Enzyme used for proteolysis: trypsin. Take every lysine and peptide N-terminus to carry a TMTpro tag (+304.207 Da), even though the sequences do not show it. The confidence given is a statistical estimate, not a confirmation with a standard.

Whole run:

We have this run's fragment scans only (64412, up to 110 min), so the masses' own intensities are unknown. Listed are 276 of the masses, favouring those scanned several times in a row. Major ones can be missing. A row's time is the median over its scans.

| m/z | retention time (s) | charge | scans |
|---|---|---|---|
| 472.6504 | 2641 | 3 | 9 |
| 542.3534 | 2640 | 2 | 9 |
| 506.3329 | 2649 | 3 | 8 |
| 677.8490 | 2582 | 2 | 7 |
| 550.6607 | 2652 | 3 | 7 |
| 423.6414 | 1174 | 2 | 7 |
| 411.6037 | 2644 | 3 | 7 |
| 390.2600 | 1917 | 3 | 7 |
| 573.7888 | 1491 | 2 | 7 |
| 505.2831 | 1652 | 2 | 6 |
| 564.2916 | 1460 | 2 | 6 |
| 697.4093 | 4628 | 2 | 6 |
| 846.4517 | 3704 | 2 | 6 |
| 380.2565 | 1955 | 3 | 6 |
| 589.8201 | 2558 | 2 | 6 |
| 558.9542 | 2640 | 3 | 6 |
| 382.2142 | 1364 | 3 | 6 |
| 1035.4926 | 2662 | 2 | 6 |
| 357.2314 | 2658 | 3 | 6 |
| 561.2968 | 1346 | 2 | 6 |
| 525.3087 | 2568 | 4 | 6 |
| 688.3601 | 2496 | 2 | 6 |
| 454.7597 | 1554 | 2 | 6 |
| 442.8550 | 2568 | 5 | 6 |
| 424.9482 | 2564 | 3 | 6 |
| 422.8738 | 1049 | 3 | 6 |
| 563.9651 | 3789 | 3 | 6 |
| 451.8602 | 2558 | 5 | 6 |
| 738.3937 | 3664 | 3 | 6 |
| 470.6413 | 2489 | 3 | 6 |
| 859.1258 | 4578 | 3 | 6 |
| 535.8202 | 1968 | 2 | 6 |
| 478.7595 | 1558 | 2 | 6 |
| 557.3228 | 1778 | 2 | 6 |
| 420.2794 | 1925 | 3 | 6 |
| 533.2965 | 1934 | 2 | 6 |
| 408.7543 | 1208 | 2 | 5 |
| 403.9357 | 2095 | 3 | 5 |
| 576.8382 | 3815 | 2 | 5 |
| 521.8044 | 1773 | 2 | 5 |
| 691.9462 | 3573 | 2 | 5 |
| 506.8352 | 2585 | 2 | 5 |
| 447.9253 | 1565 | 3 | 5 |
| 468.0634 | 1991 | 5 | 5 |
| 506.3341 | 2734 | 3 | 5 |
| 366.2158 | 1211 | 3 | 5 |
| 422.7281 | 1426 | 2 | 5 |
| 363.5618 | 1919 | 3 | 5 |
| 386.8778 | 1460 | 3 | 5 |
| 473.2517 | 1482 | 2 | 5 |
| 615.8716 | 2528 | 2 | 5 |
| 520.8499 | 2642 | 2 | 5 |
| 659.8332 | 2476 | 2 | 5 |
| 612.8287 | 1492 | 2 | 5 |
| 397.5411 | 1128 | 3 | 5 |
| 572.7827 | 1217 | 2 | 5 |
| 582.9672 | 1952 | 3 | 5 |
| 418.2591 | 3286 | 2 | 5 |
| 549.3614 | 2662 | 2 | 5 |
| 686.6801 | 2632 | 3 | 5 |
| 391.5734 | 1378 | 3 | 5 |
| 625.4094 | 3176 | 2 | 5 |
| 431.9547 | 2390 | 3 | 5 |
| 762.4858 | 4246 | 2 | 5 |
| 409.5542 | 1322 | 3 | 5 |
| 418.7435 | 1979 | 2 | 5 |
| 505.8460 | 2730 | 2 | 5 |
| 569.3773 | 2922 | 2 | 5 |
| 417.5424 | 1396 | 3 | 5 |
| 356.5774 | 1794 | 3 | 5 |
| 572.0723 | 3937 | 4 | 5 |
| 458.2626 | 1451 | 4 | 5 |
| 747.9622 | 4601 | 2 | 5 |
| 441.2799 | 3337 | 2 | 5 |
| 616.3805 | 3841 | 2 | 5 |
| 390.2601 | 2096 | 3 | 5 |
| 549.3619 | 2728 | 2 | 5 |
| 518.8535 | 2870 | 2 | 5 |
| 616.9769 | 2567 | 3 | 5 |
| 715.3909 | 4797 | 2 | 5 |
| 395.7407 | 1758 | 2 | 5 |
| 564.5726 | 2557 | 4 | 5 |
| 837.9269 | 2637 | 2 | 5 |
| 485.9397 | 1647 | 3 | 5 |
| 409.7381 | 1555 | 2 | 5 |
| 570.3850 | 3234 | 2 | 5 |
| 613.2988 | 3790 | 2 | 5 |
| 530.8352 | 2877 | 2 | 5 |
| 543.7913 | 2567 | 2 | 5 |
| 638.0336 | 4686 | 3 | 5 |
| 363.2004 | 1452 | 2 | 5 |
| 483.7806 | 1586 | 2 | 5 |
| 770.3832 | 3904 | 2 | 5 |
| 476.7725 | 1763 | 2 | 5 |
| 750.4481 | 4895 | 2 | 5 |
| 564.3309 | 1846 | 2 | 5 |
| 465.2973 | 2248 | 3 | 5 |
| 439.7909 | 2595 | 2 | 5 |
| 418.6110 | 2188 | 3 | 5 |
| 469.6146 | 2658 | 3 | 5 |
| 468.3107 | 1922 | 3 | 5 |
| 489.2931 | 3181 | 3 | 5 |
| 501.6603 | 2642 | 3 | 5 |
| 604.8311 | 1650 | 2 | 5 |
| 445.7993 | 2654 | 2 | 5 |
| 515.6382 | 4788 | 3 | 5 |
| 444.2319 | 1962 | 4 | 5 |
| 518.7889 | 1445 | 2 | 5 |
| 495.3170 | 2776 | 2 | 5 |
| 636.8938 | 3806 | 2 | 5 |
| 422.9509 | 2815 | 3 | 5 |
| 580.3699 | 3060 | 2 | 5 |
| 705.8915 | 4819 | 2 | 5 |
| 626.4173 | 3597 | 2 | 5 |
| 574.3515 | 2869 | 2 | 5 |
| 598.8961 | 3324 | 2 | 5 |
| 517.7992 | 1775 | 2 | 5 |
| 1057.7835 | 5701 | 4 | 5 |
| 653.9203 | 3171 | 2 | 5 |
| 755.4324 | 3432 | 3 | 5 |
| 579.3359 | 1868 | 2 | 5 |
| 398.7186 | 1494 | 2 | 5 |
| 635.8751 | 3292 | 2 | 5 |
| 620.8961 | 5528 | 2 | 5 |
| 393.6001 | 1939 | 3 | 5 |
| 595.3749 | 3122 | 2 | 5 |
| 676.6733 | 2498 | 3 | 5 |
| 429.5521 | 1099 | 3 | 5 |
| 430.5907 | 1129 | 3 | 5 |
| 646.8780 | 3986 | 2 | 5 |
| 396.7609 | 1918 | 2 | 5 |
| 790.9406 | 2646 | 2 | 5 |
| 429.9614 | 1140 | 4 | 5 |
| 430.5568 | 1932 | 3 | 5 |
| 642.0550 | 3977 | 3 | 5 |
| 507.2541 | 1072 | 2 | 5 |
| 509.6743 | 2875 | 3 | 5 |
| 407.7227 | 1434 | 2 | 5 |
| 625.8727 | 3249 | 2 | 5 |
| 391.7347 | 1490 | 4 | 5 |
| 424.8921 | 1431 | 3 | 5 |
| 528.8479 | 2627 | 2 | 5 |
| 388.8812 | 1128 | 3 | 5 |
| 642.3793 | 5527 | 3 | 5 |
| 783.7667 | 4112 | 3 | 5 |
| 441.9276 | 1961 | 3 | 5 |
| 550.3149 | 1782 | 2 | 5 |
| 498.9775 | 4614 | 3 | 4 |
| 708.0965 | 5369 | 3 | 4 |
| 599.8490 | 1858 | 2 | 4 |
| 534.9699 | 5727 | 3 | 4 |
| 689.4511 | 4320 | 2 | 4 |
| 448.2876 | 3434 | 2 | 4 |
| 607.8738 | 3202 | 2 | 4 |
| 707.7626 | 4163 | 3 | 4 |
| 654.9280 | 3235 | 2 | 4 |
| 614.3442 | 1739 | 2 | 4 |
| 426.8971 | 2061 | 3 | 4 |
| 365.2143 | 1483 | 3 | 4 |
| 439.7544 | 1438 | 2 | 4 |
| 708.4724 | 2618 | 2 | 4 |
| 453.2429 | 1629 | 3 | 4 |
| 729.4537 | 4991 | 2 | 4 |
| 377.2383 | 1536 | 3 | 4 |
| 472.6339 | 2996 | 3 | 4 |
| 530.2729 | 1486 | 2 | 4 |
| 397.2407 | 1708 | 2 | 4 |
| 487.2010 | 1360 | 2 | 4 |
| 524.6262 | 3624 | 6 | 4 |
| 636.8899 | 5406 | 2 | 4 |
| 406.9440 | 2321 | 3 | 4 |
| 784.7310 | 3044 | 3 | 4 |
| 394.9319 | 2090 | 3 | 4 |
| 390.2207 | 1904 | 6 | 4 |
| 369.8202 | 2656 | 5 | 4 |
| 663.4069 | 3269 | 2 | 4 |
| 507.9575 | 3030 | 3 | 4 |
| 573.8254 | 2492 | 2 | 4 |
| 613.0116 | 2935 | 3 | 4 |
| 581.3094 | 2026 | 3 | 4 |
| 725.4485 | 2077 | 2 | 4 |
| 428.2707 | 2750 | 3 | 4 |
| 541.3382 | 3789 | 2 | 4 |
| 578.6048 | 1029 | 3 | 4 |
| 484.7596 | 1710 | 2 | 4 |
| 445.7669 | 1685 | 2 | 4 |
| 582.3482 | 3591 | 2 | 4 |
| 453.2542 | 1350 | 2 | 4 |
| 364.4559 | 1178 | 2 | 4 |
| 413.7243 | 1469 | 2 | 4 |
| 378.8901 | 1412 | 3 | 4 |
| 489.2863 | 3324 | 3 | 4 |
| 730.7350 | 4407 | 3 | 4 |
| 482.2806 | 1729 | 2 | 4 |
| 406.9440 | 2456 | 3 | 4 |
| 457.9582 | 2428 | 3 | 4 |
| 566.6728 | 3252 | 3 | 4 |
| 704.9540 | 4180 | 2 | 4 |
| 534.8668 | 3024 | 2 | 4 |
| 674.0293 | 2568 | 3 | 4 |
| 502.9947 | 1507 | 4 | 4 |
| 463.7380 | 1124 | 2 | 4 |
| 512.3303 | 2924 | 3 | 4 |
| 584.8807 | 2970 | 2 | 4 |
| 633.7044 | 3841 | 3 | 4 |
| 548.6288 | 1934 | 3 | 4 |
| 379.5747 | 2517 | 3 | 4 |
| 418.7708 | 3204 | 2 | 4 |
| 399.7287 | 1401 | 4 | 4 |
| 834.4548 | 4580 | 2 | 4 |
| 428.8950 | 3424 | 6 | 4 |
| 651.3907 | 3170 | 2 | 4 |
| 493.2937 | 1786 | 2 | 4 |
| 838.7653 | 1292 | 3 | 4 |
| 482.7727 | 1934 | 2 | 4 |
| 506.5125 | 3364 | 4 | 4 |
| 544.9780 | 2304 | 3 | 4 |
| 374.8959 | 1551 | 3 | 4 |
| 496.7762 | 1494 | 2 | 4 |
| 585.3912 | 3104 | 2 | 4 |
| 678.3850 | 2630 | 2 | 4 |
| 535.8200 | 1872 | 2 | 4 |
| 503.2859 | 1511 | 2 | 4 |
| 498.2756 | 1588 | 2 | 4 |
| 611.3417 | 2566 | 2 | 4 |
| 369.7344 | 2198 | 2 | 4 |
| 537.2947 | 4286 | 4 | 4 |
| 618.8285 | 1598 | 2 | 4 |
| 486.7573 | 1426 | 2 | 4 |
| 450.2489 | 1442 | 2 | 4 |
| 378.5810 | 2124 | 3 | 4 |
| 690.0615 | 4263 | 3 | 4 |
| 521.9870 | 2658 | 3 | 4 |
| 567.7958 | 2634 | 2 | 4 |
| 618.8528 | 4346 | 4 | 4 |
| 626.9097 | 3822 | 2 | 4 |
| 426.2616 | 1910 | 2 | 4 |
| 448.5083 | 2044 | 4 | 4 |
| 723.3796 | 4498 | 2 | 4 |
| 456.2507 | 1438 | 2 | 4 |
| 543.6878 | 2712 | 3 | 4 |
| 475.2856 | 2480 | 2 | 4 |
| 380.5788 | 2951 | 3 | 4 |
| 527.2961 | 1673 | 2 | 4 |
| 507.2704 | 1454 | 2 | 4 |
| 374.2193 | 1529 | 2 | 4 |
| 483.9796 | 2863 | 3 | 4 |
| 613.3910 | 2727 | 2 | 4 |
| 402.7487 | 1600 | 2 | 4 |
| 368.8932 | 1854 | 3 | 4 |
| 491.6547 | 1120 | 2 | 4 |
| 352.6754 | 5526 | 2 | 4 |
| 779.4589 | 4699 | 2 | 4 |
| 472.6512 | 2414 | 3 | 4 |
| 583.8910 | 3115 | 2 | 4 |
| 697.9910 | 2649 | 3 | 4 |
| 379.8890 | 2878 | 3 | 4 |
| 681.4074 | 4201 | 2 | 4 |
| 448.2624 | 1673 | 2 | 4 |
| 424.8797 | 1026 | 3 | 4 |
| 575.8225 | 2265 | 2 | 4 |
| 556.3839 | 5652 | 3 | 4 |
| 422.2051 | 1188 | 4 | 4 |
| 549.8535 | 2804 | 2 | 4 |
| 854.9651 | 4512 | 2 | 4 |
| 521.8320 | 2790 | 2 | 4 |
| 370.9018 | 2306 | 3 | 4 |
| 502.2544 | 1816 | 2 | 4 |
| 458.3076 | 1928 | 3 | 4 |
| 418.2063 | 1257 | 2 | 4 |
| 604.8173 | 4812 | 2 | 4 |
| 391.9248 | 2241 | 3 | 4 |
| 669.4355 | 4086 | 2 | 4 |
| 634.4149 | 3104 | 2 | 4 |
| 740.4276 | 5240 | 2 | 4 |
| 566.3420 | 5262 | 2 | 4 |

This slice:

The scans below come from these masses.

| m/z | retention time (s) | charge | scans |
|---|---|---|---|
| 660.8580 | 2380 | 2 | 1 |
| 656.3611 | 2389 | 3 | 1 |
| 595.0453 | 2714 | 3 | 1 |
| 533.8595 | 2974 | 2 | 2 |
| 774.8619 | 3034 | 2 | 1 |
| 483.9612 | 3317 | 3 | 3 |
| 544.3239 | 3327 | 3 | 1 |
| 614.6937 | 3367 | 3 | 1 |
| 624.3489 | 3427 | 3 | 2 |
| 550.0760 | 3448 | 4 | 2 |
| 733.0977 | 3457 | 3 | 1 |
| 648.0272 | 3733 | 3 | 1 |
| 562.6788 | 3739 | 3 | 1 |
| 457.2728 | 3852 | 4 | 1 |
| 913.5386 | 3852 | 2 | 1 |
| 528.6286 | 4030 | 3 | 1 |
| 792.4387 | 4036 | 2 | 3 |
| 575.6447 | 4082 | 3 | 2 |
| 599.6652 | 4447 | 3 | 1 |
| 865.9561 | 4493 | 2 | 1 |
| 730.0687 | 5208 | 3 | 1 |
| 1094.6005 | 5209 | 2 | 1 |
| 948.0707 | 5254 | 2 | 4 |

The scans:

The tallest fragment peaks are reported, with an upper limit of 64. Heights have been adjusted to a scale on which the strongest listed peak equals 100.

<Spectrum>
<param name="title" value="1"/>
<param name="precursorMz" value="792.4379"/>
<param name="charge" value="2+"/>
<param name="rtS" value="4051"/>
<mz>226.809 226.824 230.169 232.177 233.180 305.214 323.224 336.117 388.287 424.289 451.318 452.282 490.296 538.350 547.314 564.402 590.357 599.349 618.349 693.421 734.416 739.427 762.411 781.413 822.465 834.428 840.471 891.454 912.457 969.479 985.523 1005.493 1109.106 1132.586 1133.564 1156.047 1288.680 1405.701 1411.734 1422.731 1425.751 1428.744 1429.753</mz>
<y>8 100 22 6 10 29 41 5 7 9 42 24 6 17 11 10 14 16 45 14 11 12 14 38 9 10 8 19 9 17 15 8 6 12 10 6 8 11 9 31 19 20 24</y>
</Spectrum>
Proposed peptide: FFYENQK
Est. probability: 0.99
Explained peaks: tag ion = 305.214, a1 = 424.289, y1 = 451.318, b1 = 452.282, b2 = 599.349, y3 = 693.421, a3 = 734.416, b3 = 762.411, y4 = 822.465, b4 = 891.454, y5 = 985.523, b5 = 1005.493, y6 = 1132.586, b6 = 1133.564

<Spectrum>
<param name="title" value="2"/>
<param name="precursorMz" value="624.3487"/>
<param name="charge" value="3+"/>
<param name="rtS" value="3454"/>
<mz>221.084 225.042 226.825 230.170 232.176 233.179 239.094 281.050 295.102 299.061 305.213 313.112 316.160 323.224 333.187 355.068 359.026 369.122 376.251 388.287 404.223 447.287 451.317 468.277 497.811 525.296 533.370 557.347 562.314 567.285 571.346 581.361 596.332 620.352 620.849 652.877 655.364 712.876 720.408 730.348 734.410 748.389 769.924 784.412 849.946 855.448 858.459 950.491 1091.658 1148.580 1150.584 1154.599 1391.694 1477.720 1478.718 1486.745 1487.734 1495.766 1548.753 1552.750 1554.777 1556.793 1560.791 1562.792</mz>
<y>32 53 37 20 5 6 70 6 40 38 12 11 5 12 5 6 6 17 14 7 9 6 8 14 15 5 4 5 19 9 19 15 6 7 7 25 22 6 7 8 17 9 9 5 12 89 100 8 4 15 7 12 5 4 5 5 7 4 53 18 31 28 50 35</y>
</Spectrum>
Proposed peptide: AADKFYYATGR
Est. probability: 0.99
Explained peaks: tag ion = 305.213, y3-NH3 = 316.160, y3 = 333.187, b1 = 376.251, y4 = 404.223, b2 = 447.287, b4²⁺ = 497.811, b3 = 562.314, y5 = 567.285, b5²⁺ = 571.346, b6²⁺ = 652.877, y8²⁺ = 655.364, y9²⁺ = 712.876, y6 = 730.348, b7²⁺ = 734.410, y10²⁺ = 748.389, b8²⁺ = 769.924, y10 = 1495.766

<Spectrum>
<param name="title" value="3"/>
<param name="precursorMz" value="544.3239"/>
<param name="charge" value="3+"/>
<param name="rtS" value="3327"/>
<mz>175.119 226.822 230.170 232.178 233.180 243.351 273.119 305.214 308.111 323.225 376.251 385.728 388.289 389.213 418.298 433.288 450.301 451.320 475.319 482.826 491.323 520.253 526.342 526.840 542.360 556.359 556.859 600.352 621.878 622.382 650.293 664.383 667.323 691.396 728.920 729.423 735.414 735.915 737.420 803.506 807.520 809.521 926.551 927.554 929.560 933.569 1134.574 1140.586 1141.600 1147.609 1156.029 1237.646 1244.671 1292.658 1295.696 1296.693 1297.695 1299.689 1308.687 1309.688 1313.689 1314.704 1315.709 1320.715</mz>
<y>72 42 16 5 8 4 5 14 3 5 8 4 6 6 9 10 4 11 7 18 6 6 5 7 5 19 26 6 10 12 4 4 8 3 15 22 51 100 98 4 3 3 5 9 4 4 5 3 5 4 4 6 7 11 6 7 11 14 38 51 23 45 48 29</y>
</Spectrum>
Proposed peptide: QKVFMVDR
Est. probability: 0.98
Explained peaks: y1 = 175.119, y2-NH3 = 273.119, tag ion = 305.214, y3 = 389.213, b2²⁺ = 433.288, b3²⁺ = 482.826, y4 = 520.253, b4²⁺ = 556.359, b4²⁺ M+1 = 556.859, b5²⁺ = 621.878, b5²⁺ M+1 = 622.382, y5-NH3 = 650.293, y5 = 667.323, b7²⁺ = 728.920, b7²⁺ M+1 = 729.423

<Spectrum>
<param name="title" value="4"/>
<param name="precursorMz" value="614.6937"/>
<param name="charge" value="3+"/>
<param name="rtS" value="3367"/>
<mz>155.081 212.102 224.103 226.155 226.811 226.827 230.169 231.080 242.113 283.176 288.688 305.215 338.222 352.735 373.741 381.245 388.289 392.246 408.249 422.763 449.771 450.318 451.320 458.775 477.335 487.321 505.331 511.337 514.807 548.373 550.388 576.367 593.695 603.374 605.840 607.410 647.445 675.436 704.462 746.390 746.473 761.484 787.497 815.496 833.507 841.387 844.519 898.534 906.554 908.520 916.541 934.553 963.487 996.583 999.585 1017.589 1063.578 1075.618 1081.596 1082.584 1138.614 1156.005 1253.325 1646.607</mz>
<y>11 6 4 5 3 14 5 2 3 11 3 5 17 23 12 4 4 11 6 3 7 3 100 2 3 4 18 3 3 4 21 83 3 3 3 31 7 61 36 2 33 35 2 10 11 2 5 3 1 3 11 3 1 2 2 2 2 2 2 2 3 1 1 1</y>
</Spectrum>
Proposed peptide: SIAVASTM[Oxidation]GPGVK
Est. probability: 0.99
Explained peaks: int. GP = 155.081, int. GPG = 212.102, tag ion = 305.215, y4²⁺ = 352.735, y5²⁺ = 381.245, b1 = 392.246, y1 = 451.320, a2 = 477.335, b2-H2O = 487.321, b2 = 505.331, a3 = 548.373, y2 = 550.388, b3 = 576.367, y3 = 607.410, a4 = 647.445, b4 = 675.436, y4 = 704.462, b5 = 746.473, y5 = 761.484, b6-H2O = 815.496, b6 = 833.507, y6-CH4SO = 844.519, a7 = 906.554, y6 = 908.520, b7-H2O = 916.541, b7 = 934.553, b8-CH4SO = 1017.589, b8-H2O = 1063.578, b8 = 1081.596, b9 = 1138.614

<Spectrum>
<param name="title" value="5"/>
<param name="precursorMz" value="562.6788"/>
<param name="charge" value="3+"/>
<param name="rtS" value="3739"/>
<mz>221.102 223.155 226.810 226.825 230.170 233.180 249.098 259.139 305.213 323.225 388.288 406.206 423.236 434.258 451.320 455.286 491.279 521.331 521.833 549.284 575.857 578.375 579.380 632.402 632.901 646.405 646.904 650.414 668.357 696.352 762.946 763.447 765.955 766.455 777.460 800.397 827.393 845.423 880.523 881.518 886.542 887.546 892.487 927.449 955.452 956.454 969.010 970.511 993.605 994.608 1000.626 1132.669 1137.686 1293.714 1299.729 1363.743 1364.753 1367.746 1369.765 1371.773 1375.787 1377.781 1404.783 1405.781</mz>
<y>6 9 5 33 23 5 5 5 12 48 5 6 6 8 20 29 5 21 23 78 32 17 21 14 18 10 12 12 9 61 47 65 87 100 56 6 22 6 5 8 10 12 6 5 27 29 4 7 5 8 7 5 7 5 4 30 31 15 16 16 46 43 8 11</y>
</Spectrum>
Proposed peptide: GKDLQIFTR
Est. probability: 0.45
Explained peaks: y2-NH3 = 259.139, tag ion = 305.213, y3-NH3 = 406.206, y3 = 423.236, b3²⁺ = 455.286, b5²⁺ = 575.857, b6²⁺ = 632.402, b6²⁺ M+1 = 632.901, y6 = 777.460, y7 = 892.487

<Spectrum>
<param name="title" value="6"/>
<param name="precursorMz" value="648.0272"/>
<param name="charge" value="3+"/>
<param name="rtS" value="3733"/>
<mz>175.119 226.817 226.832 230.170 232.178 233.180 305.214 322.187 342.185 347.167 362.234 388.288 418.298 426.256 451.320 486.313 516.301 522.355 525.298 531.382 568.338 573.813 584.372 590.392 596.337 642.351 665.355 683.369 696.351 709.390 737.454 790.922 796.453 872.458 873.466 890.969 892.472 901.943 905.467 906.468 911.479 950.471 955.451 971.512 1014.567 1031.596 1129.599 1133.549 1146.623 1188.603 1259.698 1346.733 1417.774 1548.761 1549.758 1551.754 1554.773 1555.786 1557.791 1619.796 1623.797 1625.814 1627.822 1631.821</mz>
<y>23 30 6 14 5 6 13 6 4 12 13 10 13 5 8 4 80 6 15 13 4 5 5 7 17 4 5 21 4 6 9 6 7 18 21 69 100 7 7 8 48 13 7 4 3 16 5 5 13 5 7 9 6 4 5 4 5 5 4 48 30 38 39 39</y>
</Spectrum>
Proposed peptide: GYASLDYNFKR
Est. probability: 0.99
Explained peaks: y1 = 175.119, tag ion = 305.214, b1 = 362.234, y4-NH3²⁺ = 426.256, y5²⁺ = 516.301, b2 = 525.298, a3 = 568.338, y6²⁺ = 573.813, y2-NH3 = 590.392, b3 = 596.337, prec-NH3³⁺ = 642.351, b4-H2O = 665.355, b4 = 683.369, y9²⁺ = 709.390, y3-NH3 = 737.454, y10²⁺ = 790.922, b5 = 796.453, b6 = 911.479, y5-NH3 = 1014.567, y5 = 1031.596, y6-NH3 = 1129.599, y6 = 1146.623, y7 = 1259.698, y8 = 1346.733, y9 = 1417.774

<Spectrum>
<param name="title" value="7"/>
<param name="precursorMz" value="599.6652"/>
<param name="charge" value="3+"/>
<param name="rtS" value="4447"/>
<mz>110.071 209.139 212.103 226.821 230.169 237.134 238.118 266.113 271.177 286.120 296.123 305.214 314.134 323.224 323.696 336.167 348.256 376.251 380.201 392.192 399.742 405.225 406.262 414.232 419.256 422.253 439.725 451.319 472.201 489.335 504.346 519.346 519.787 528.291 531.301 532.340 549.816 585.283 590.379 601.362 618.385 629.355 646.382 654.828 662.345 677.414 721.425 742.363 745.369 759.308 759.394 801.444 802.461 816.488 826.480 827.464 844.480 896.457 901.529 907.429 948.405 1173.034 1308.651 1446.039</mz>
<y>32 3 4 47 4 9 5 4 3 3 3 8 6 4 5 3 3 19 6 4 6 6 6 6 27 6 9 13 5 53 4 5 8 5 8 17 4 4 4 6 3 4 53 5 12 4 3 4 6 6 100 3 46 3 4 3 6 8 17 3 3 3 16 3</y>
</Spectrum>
Proposed peptide: AIPTN[Deamidated]VHPMGWLR
Est. probability: 0.98
Explained peaks: imm. H = 110.071, int. VH-CO = 209.139, int. VH = 237.134, y2-NH3 = 271.177, int. PMG = 286.120, int. PTN[Deamidated]-H2O = 296.123, tag ion = 305.214, int. PTN[Deamidated] = 314.134, a1 = 348.256, b1 = 376.251, y6²⁺ = 380.201, int. PMGW = 472.201, b2 = 489.335, y4 = 531.301, int. PMGWL = 585.283, y11²⁺ = 654.828, y5 = 662.345, y6-NH3 = 742.363, y6 = 759.394, b5 = 802.461, y7 = 896.457, b6 = 901.529, y11 = 1308.651

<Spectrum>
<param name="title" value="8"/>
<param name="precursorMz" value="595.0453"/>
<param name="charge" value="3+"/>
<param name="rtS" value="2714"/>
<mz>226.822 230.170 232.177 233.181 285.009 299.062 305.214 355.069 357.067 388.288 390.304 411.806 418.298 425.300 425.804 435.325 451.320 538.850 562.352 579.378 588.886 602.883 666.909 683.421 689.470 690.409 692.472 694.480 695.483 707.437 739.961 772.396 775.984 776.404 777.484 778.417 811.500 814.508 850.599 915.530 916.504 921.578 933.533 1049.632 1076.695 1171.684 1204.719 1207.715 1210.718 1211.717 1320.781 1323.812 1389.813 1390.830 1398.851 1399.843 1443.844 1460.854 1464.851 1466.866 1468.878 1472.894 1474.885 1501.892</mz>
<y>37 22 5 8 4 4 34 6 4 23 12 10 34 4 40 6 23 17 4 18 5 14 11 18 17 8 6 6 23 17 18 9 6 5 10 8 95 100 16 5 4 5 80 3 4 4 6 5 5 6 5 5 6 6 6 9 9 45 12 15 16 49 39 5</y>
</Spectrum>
Proposed peptide: LKPEQQK
Est. probability: 0.99
Explained peaks: tag ion = 305.214, a1 = 390.304, b1 = 418.298, b2²⁺ = 425.804, y1 = 451.320, b4²⁺ = 538.850, y2-NH3 = 562.352, y2 = 579.378, b5²⁺ = 602.883, b6²⁺ = 666.909, y6²⁺ = 683.421, y3-NH3 = 690.409, y3 = 707.437, b2 = 850.599, y5-H2O = 915.530, y5-NH3 = 916.504, y5 = 933.533, b4 = 1076.695

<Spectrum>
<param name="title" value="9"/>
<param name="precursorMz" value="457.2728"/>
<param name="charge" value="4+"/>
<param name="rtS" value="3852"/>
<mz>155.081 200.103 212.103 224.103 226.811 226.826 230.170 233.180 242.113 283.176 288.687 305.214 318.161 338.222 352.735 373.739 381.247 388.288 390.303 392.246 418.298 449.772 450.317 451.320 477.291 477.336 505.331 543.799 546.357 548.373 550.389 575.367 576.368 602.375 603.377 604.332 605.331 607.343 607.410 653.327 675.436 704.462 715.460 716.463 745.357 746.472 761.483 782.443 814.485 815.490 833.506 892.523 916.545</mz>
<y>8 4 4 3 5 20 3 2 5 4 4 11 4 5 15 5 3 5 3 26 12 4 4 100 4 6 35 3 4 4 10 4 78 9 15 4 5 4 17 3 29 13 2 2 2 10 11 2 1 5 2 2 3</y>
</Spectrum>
Relative to scan 4, this peptide measures about 16.00 Da lighter. The peaks in common include that scan's b6, y1, y2, y3, y4, y4²⁺, y5 and y5²⁺. Moved by the same mass: scan 4's y6 to 892.523.
Proposed peptide: SIAVASTMGPGVK
Est. probability: 0.99
Explained peaks: int. GP = 155.081, int. GPG = 212.103, tag ion = 305.214, y4²⁺ = 352.735, y5²⁺ = 381.247, b1 = 392.246, y1 = 451.320, a2 = 477.336, b2 = 505.331, a3 = 548.373, y2 = 550.389, b3 = 576.368, y3 = 607.410, b4 = 675.436, y4 = 704.462, b5 = 746.472, y5 = 761.483, b6-H2O = 815.490, b6 = 833.506, y6 = 892.523, b7-H2O = 916.545

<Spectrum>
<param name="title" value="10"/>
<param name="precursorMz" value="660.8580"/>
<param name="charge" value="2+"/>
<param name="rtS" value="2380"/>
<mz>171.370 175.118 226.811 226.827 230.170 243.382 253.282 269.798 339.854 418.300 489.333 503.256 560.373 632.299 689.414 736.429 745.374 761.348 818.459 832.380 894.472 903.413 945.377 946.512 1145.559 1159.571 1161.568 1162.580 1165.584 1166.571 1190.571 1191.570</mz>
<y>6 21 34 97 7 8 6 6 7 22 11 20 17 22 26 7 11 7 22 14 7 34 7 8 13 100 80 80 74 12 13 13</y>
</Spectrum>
Proposed peptide: LAAEEQAQ[Deamidated]R
Est. probability: 0.95
Explained peaks: y1 = 175.118, b1 = 418.300, b2 = 489.333, y4 = 503.256, b3 = 560.373, y5 = 632.299, b4 = 689.414, y6 = 761.348, b5 = 818.459, y7 = 832.380, y8 = 903.413, b6 = 946.512

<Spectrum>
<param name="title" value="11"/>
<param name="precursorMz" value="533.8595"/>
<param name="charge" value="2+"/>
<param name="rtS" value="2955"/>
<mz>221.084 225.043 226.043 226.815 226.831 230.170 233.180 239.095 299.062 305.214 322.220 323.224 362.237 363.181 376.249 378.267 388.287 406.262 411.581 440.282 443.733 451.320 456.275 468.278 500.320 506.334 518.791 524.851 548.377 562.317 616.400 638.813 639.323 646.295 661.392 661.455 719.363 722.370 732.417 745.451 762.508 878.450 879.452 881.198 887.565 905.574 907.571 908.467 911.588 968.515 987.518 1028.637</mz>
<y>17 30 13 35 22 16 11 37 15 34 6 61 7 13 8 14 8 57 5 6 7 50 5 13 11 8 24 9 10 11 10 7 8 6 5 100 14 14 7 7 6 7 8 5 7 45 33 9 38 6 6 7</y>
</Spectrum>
Proposed peptide: no reliable match

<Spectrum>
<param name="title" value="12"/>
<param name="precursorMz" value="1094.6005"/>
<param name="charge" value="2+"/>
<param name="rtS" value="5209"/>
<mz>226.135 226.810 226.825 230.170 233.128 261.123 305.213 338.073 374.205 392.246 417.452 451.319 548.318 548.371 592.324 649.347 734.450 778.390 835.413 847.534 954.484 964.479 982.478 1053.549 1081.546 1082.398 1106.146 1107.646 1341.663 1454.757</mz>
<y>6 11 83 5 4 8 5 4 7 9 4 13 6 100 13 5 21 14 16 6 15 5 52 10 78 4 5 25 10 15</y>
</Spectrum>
Proposed peptide: SAEGEGFVPYLWPK
Est. probability: 0.99
Explained peaks: int. PY-CO = 233.128, int. PY = 261.123, tag ion = 305.213, int. PYL = 374.205, b1 = 392.246, y1 = 451.319, y2 = 548.371, b3 = 592.324, b4 = 649.347, y3 = 734.450, b5 = 778.390, b6 = 835.413, y4 = 847.534, a7 = 954.484, b7 = 982.478, a8 = 1053.549, b8 = 1081.546, y6 = 1107.646, b10 = 1341.663, b11 = 1454.757

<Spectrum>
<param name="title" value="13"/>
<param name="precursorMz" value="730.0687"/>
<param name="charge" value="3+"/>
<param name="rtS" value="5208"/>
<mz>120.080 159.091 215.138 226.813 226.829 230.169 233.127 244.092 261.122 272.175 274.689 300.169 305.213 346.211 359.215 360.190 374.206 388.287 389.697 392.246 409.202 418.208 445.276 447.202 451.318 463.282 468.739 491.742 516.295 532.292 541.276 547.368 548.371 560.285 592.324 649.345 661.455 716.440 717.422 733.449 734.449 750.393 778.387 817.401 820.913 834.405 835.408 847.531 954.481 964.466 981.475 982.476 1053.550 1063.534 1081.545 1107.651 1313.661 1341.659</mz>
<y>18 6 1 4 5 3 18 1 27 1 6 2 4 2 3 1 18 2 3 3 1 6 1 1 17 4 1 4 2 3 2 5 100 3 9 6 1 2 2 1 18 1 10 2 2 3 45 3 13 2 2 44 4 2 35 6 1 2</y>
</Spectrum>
The same neutral mass as scan 12, at another charge and at about the same time. The peaks in common include scan 12's b7, b8, b10, y1, y2, y3, y4 and y6.
Proposed peptide: SAEGEGFVPYLWPK
Est. probability: 0.99
Explained peaks: imm. F = 120.080, imm. W = 159.091, int. PY-CO = 233.127, int. GEG = 244.092, int. PY = 261.122, int. LW-CO = 272.175, y2²⁺ = 274.689, int. LW = 300.169, tag ion = 305.213, y3-NH3²⁺ = 359.215, int. VPY = 360.190, int. PYL = 374.206, b1 = 392.246, b2-H2O = 445.276, y1 = 451.318, b2 = 463.282, y2 = 548.371, int. PYLW = 560.285, b3 = 592.324, b4 = 649.345, y3-H2O = 716.440, y3-NH3 = 717.422, y3 = 734.449, a5 = 750.393, b5 = 778.387, b6-H2O = 817.401, b6 = 835.408, y4 = 847.531, a7 = 954.481, b7-H2O = 964.466, b7 = 982.476, a8 = 1053.550, b8-H2O = 1063.534, b8 = 1081.545, y6 = 1107.651, a10 = 1313.661, b10 = 1341.659

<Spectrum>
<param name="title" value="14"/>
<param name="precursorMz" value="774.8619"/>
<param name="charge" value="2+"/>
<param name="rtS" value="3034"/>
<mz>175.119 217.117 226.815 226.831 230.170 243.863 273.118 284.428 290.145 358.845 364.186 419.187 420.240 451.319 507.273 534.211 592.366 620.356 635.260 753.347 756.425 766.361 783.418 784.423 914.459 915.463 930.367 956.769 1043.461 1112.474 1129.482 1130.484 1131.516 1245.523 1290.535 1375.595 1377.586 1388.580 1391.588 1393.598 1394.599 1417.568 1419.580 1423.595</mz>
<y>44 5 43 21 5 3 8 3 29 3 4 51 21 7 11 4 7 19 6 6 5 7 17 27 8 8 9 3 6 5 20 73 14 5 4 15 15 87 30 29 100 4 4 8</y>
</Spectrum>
Proposed peptide: DSLYMTDEDR
Est. probability: 0.99
Explained peaks: y1 = 175.119, y2-NH3 = 273.118, y2 = 290.145, int. SLY = 364.186, y3 = 419.187, b1 = 420.240, b2 = 507.273, y4 = 534.211, a3 = 592.366, b3 = 620.356, y5 = 635.260, b4 = 783.418, b5 = 914.459, b5 M+1 = 915.463, y9 = 1129.482

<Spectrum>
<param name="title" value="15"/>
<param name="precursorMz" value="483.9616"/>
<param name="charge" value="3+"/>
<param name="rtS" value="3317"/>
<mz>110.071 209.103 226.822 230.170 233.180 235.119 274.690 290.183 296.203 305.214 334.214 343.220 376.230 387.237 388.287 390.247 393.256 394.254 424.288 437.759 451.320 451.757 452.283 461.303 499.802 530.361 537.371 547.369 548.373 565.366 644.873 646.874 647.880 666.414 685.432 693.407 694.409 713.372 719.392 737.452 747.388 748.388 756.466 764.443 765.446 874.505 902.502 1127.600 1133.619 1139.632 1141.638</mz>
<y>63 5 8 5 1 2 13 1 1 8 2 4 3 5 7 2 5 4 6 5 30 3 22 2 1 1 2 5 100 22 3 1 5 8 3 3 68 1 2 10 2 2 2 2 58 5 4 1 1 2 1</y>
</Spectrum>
Proposed peptide: FLEAHPK
Est. probability: 0.99
Explained peaks: imm. H = 110.071, int. AH = 209.103, int. HP = 235.119, y2²⁺ = 274.690, tag ion = 305.214, y3²⁺ = 343.220, a1 = 424.288, y1 = 451.320, b5²⁺ = 451.757, b1 = 452.283, y6²⁺ = 499.802, y2-H2O = 530.361, a2 = 537.371, y2 = 548.373, b2 = 565.366, a3 = 666.414, y3 = 685.432, b3 = 694.409, a4 = 737.452, y4 = 756.466, b4 = 765.446, a5 = 874.505, b5 = 902.502

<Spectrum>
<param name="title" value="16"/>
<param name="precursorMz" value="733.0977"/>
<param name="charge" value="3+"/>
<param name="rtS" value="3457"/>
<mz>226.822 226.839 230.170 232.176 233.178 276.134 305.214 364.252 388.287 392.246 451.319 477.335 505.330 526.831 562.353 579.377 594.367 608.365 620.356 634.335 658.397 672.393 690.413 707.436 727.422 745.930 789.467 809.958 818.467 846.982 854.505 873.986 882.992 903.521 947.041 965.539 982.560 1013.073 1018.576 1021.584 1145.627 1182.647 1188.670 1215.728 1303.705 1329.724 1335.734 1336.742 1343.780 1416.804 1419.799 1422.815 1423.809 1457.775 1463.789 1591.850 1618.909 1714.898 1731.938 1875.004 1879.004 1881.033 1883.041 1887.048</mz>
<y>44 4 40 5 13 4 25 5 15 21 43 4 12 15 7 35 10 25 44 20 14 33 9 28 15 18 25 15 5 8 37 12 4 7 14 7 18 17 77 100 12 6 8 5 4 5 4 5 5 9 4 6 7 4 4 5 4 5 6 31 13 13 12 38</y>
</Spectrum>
Proposed peptide: SIDKYQFQQK
Est. probability: 0.99
Explained peaks: int. QF = 276.134, tag ion = 305.214, a1 = 364.252, b1 = 392.246, y1 = 451.319, a2 = 477.335, b2 = 505.330, b4²⁺ = 526.831, y2-NH3 = 562.353, y2 = 579.377, b5²⁺ = 608.365, b3 = 620.356, b6²⁺ = 672.393, y3-NH3 = 690.413, y3 = 707.436, prec-NH3³⁺ = 727.422, b7²⁺ = 745.930, y7²⁺ = 789.467, b8²⁺ = 809.958, y8²⁺ = 846.982, y4 = 854.505, b9²⁺ = 873.986, y9²⁺ = 903.521, y5-NH3 = 965.539, y5 = 982.560, y6 = 1145.627, b5 = 1215.728, b6 = 1343.780, b8 = 1618.909

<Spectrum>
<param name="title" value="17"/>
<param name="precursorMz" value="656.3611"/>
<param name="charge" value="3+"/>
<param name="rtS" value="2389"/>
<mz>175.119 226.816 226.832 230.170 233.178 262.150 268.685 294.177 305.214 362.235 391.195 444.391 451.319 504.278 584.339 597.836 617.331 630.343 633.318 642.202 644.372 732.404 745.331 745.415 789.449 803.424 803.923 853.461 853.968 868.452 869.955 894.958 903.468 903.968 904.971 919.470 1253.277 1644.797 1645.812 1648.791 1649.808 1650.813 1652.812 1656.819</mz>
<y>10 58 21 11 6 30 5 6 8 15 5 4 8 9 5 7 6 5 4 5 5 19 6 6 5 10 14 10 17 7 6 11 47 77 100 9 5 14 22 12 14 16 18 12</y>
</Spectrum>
Proposed peptide: GPQGEEKEIESR
Est. probability: 0.99
Explained peaks: y1 = 175.119, y2 = 262.150, tag ion = 305.214, b1 = 362.235, y3 = 391.195, y4 = 504.278, y7²⁺ = 597.836, y5 = 633.318, b4 = 644.372, b8²⁺ = 732.404, y11²⁺ = 803.424, y11²⁺ M+1 = 803.923, b10²⁺ = 853.461, b10²⁺ M+1 = 853.968

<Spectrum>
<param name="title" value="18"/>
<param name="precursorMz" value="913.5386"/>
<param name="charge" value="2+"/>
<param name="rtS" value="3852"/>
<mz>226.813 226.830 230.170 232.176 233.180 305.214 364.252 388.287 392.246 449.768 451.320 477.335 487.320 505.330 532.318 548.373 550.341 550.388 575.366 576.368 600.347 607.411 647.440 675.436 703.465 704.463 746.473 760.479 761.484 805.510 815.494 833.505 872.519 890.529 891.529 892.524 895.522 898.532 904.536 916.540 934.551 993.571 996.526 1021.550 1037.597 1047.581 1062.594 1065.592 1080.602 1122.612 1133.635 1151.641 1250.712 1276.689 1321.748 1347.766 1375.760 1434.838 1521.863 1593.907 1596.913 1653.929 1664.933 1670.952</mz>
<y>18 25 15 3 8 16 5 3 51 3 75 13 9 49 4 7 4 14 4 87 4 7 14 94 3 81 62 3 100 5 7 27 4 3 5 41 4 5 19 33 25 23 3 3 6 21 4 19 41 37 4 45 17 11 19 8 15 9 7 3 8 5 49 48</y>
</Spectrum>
The same neutral mass as scan 9, in a different charge state and at about the same time. Recurring here: scan 9's b5, b6, y1, y2, y3, y4, y5 and y6.
Proposed peptide: SIAVASTMGPGVK
Est. probability: 0.99
Explained peaks: tag ion = 305.214, a1 = 364.252, b1 = 392.246, y1 = 451.320, a2 = 477.335, b2-H2O = 487.320, b2 = 505.330, a3 = 548.373, y2 = 550.388, b3 = 576.368, y3 = 607.411, a4 = 647.440, b4 = 675.436, y4 = 704.463, b5 = 746.473, y5 = 761.484, a6 = 805.510, b6-H2O = 815.494, b6 = 833.505, y6 = 892.524, prec-H2O²⁺ = 904.536, b7-H2O = 916.540, b7 = 934.551, y7 = 993.571, a8 = 1037.597, b8-H2O = 1047.581, y8-H2O = 1062.594, b8 = 1065.592, y8 = 1080.602, b9 = 1122.612, y9-H2O = 1133.635, y9 = 1151.641, y10 = 1250.712, b11 = 1276.689, y11 = 1321.748, a12 = 1347.766, b12 = 1375.760, y12 = 1434.838

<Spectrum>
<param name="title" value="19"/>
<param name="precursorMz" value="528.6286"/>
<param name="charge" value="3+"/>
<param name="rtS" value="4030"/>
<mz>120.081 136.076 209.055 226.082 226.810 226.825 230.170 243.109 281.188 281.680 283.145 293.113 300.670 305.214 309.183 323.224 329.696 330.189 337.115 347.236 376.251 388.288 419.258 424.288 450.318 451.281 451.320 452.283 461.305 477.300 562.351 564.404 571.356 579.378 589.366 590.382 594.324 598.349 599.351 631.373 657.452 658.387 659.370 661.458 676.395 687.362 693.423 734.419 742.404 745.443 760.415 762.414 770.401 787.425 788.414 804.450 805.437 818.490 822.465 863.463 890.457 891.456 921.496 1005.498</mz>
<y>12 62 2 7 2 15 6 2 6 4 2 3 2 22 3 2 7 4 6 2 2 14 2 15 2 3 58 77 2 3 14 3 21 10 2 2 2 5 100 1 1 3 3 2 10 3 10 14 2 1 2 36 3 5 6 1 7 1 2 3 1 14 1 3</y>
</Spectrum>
The same neutral mass as scan 1, in a different charge state and at about the same time. Shared peaks include scan 1's b1, b2, b3, b4, b5, y1, y3 and y4.
Proposed peptide: FFYENQK
Est. probability: 0.99
Explained peaks: imm. F = 120.081, imm. Y = 136.076, int. NQ = 243.109, y2-NH3²⁺ = 281.680, int. YE = 293.113, tag ion = 305.214, a1 = 424.288, y1 = 451.320, b1 = 452.283, y2-NH3 = 562.351, a2 = 571.356, y2 = 579.378, b2 = 599.351, y3-NH3 = 676.395, y3 = 693.423, a3 = 734.419, b3 = 762.414, y4-H2O = 804.450, y4-NH3 = 805.437, y4 = 822.465, a4 = 863.463, b4 = 891.456, b5 = 1005.498

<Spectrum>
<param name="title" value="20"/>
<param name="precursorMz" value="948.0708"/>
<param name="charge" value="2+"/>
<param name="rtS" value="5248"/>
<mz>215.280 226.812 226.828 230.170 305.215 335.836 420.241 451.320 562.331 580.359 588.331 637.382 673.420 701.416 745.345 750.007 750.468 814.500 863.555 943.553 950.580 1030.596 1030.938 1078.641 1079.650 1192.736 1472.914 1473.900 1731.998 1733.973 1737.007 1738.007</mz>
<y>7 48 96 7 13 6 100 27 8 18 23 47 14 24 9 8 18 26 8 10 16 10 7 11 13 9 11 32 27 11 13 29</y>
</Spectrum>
Proposed peptide: DPALIQSLLGEK with an M+3 precursor
Est. probability: 0.95
Explained peaks: tag ion = 305.215, b1 = 420.241, y1 = 451.320, y2 = 580.359, b3 = 588.331, y3 = 637.382, a4 = 673.420, b4 = 701.416, y4 = 750.468, b5 = 814.500, y5 = 863.555, y6 = 950.580, y7 = 1078.641, y7 M+1 = 1079.650, y11 = 1472.914

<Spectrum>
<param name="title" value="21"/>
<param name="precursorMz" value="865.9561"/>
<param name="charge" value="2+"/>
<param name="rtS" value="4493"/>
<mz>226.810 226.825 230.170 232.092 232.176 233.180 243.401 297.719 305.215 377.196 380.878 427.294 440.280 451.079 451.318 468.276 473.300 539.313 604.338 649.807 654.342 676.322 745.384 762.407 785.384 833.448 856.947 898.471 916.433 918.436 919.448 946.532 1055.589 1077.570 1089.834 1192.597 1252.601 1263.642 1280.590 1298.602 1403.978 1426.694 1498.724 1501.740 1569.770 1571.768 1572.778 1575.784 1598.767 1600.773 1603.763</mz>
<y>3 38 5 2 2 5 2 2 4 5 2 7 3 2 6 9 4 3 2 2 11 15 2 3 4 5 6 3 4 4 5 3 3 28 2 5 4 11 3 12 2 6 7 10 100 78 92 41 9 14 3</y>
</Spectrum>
Proposed peptide: unassigned

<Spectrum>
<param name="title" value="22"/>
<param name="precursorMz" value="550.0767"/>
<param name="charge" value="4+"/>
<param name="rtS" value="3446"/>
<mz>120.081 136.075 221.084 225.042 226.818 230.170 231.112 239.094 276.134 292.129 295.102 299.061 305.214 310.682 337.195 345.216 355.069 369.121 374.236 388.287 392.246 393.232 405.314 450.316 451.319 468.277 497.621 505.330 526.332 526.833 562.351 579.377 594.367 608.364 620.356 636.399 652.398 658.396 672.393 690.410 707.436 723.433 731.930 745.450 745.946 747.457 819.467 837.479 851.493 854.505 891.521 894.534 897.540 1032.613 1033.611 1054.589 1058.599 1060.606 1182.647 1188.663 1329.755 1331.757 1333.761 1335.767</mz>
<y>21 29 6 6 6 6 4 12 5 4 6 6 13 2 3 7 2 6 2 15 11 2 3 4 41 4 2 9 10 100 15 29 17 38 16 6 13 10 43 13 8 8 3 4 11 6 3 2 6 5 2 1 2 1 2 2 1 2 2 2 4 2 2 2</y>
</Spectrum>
The same neutral mass as scan 16, in a different charge state and at about the same time. Shared peaks include scan 16's b3, b4²⁺, b5²⁺, b6²⁺, y1, y2, y3 and y4.
Proposed peptide: SIDKYQFQQK
Est. probability: 0.99
Explained peaks: imm. F = 120.081, imm. Y = 136.075, int. QF = 276.134, int. YQ = 292.129, tag ion = 305.214, b1 = 392.246, y1 = 451.319, b2 = 505.330, b4²⁺ = 526.833, y2-NH3 = 562.351, y2 = 579.377, b5²⁺ = 608.364, b3 = 620.356, b6²⁺ = 672.393, y3-NH3 = 690.410, y3 = 707.436, y4-NH3 = 837.479, y4 = 854.505

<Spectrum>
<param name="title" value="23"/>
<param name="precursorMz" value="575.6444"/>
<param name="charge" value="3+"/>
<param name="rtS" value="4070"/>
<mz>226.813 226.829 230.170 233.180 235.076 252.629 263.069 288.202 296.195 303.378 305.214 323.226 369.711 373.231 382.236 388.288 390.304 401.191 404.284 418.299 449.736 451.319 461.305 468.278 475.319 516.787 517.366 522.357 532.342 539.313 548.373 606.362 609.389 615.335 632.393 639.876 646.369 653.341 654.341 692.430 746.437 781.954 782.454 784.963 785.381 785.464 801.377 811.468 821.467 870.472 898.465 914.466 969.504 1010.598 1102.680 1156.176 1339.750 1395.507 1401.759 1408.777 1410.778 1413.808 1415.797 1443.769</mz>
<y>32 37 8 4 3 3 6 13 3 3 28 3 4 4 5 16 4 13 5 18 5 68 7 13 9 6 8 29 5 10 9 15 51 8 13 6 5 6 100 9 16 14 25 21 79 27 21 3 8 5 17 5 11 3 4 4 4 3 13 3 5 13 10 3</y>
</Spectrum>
Proposed peptide: YADMLAM[Oxidation]SAK
Est. probability: 0.98
Explained peaks: int. M[Oxidation]S = 235.076, y3-H2O²⁺ = 296.195, tag ion = 305.214, y4-H2O²⁺ = 369.711, y1 = 451.319, b1 = 468.278, y2 = 522.357, b2 = 539.313, y3 = 609.389, b3 = 654.341, y4-CH4SO = 692.430, b4 = 785.381, a5 = 870.472, b5 = 898.465, b6 = 969.504

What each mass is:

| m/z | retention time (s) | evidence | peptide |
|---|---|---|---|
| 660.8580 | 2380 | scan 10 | LAAEEQAQ[Deamidated]R |
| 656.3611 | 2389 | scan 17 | GPQGEEKEIESR |
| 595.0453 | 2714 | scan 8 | LKPEQQK |
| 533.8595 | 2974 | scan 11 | unlabelled |
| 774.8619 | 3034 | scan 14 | DSLYMTDEDR |
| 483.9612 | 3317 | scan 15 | FLEAHPK |
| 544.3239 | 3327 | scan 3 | QKVFMVDR |
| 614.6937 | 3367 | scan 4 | SIAVASTM[Oxidation]GPGVK |
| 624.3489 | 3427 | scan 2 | AADKFYYATGR |
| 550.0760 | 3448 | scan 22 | SIDKYQFQQK |
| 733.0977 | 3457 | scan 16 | SIDKYQFQQK |
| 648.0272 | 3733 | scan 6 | GYASLDYNFKR |
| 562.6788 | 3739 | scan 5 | GKDLQIFTR (only a guess) |
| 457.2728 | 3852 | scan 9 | SIAVASTMGPGVK |
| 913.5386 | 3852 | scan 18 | SIAVASTMGPGVK |
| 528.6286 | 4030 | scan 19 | FFYENQK |
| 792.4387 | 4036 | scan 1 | FFYENQK |
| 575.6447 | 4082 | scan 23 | YADMLAM[Oxidation]SAK |
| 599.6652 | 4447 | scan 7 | AIPTN[Deamidated]VHPMGWLR |
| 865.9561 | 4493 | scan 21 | unlabelled |
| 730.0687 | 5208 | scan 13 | SAEGEGFVPYLWPK |
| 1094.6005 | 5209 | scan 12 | SAEGEGFVPYLWPK |
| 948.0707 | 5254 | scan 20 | DPALIQSLLGEK with an M+3 precursor |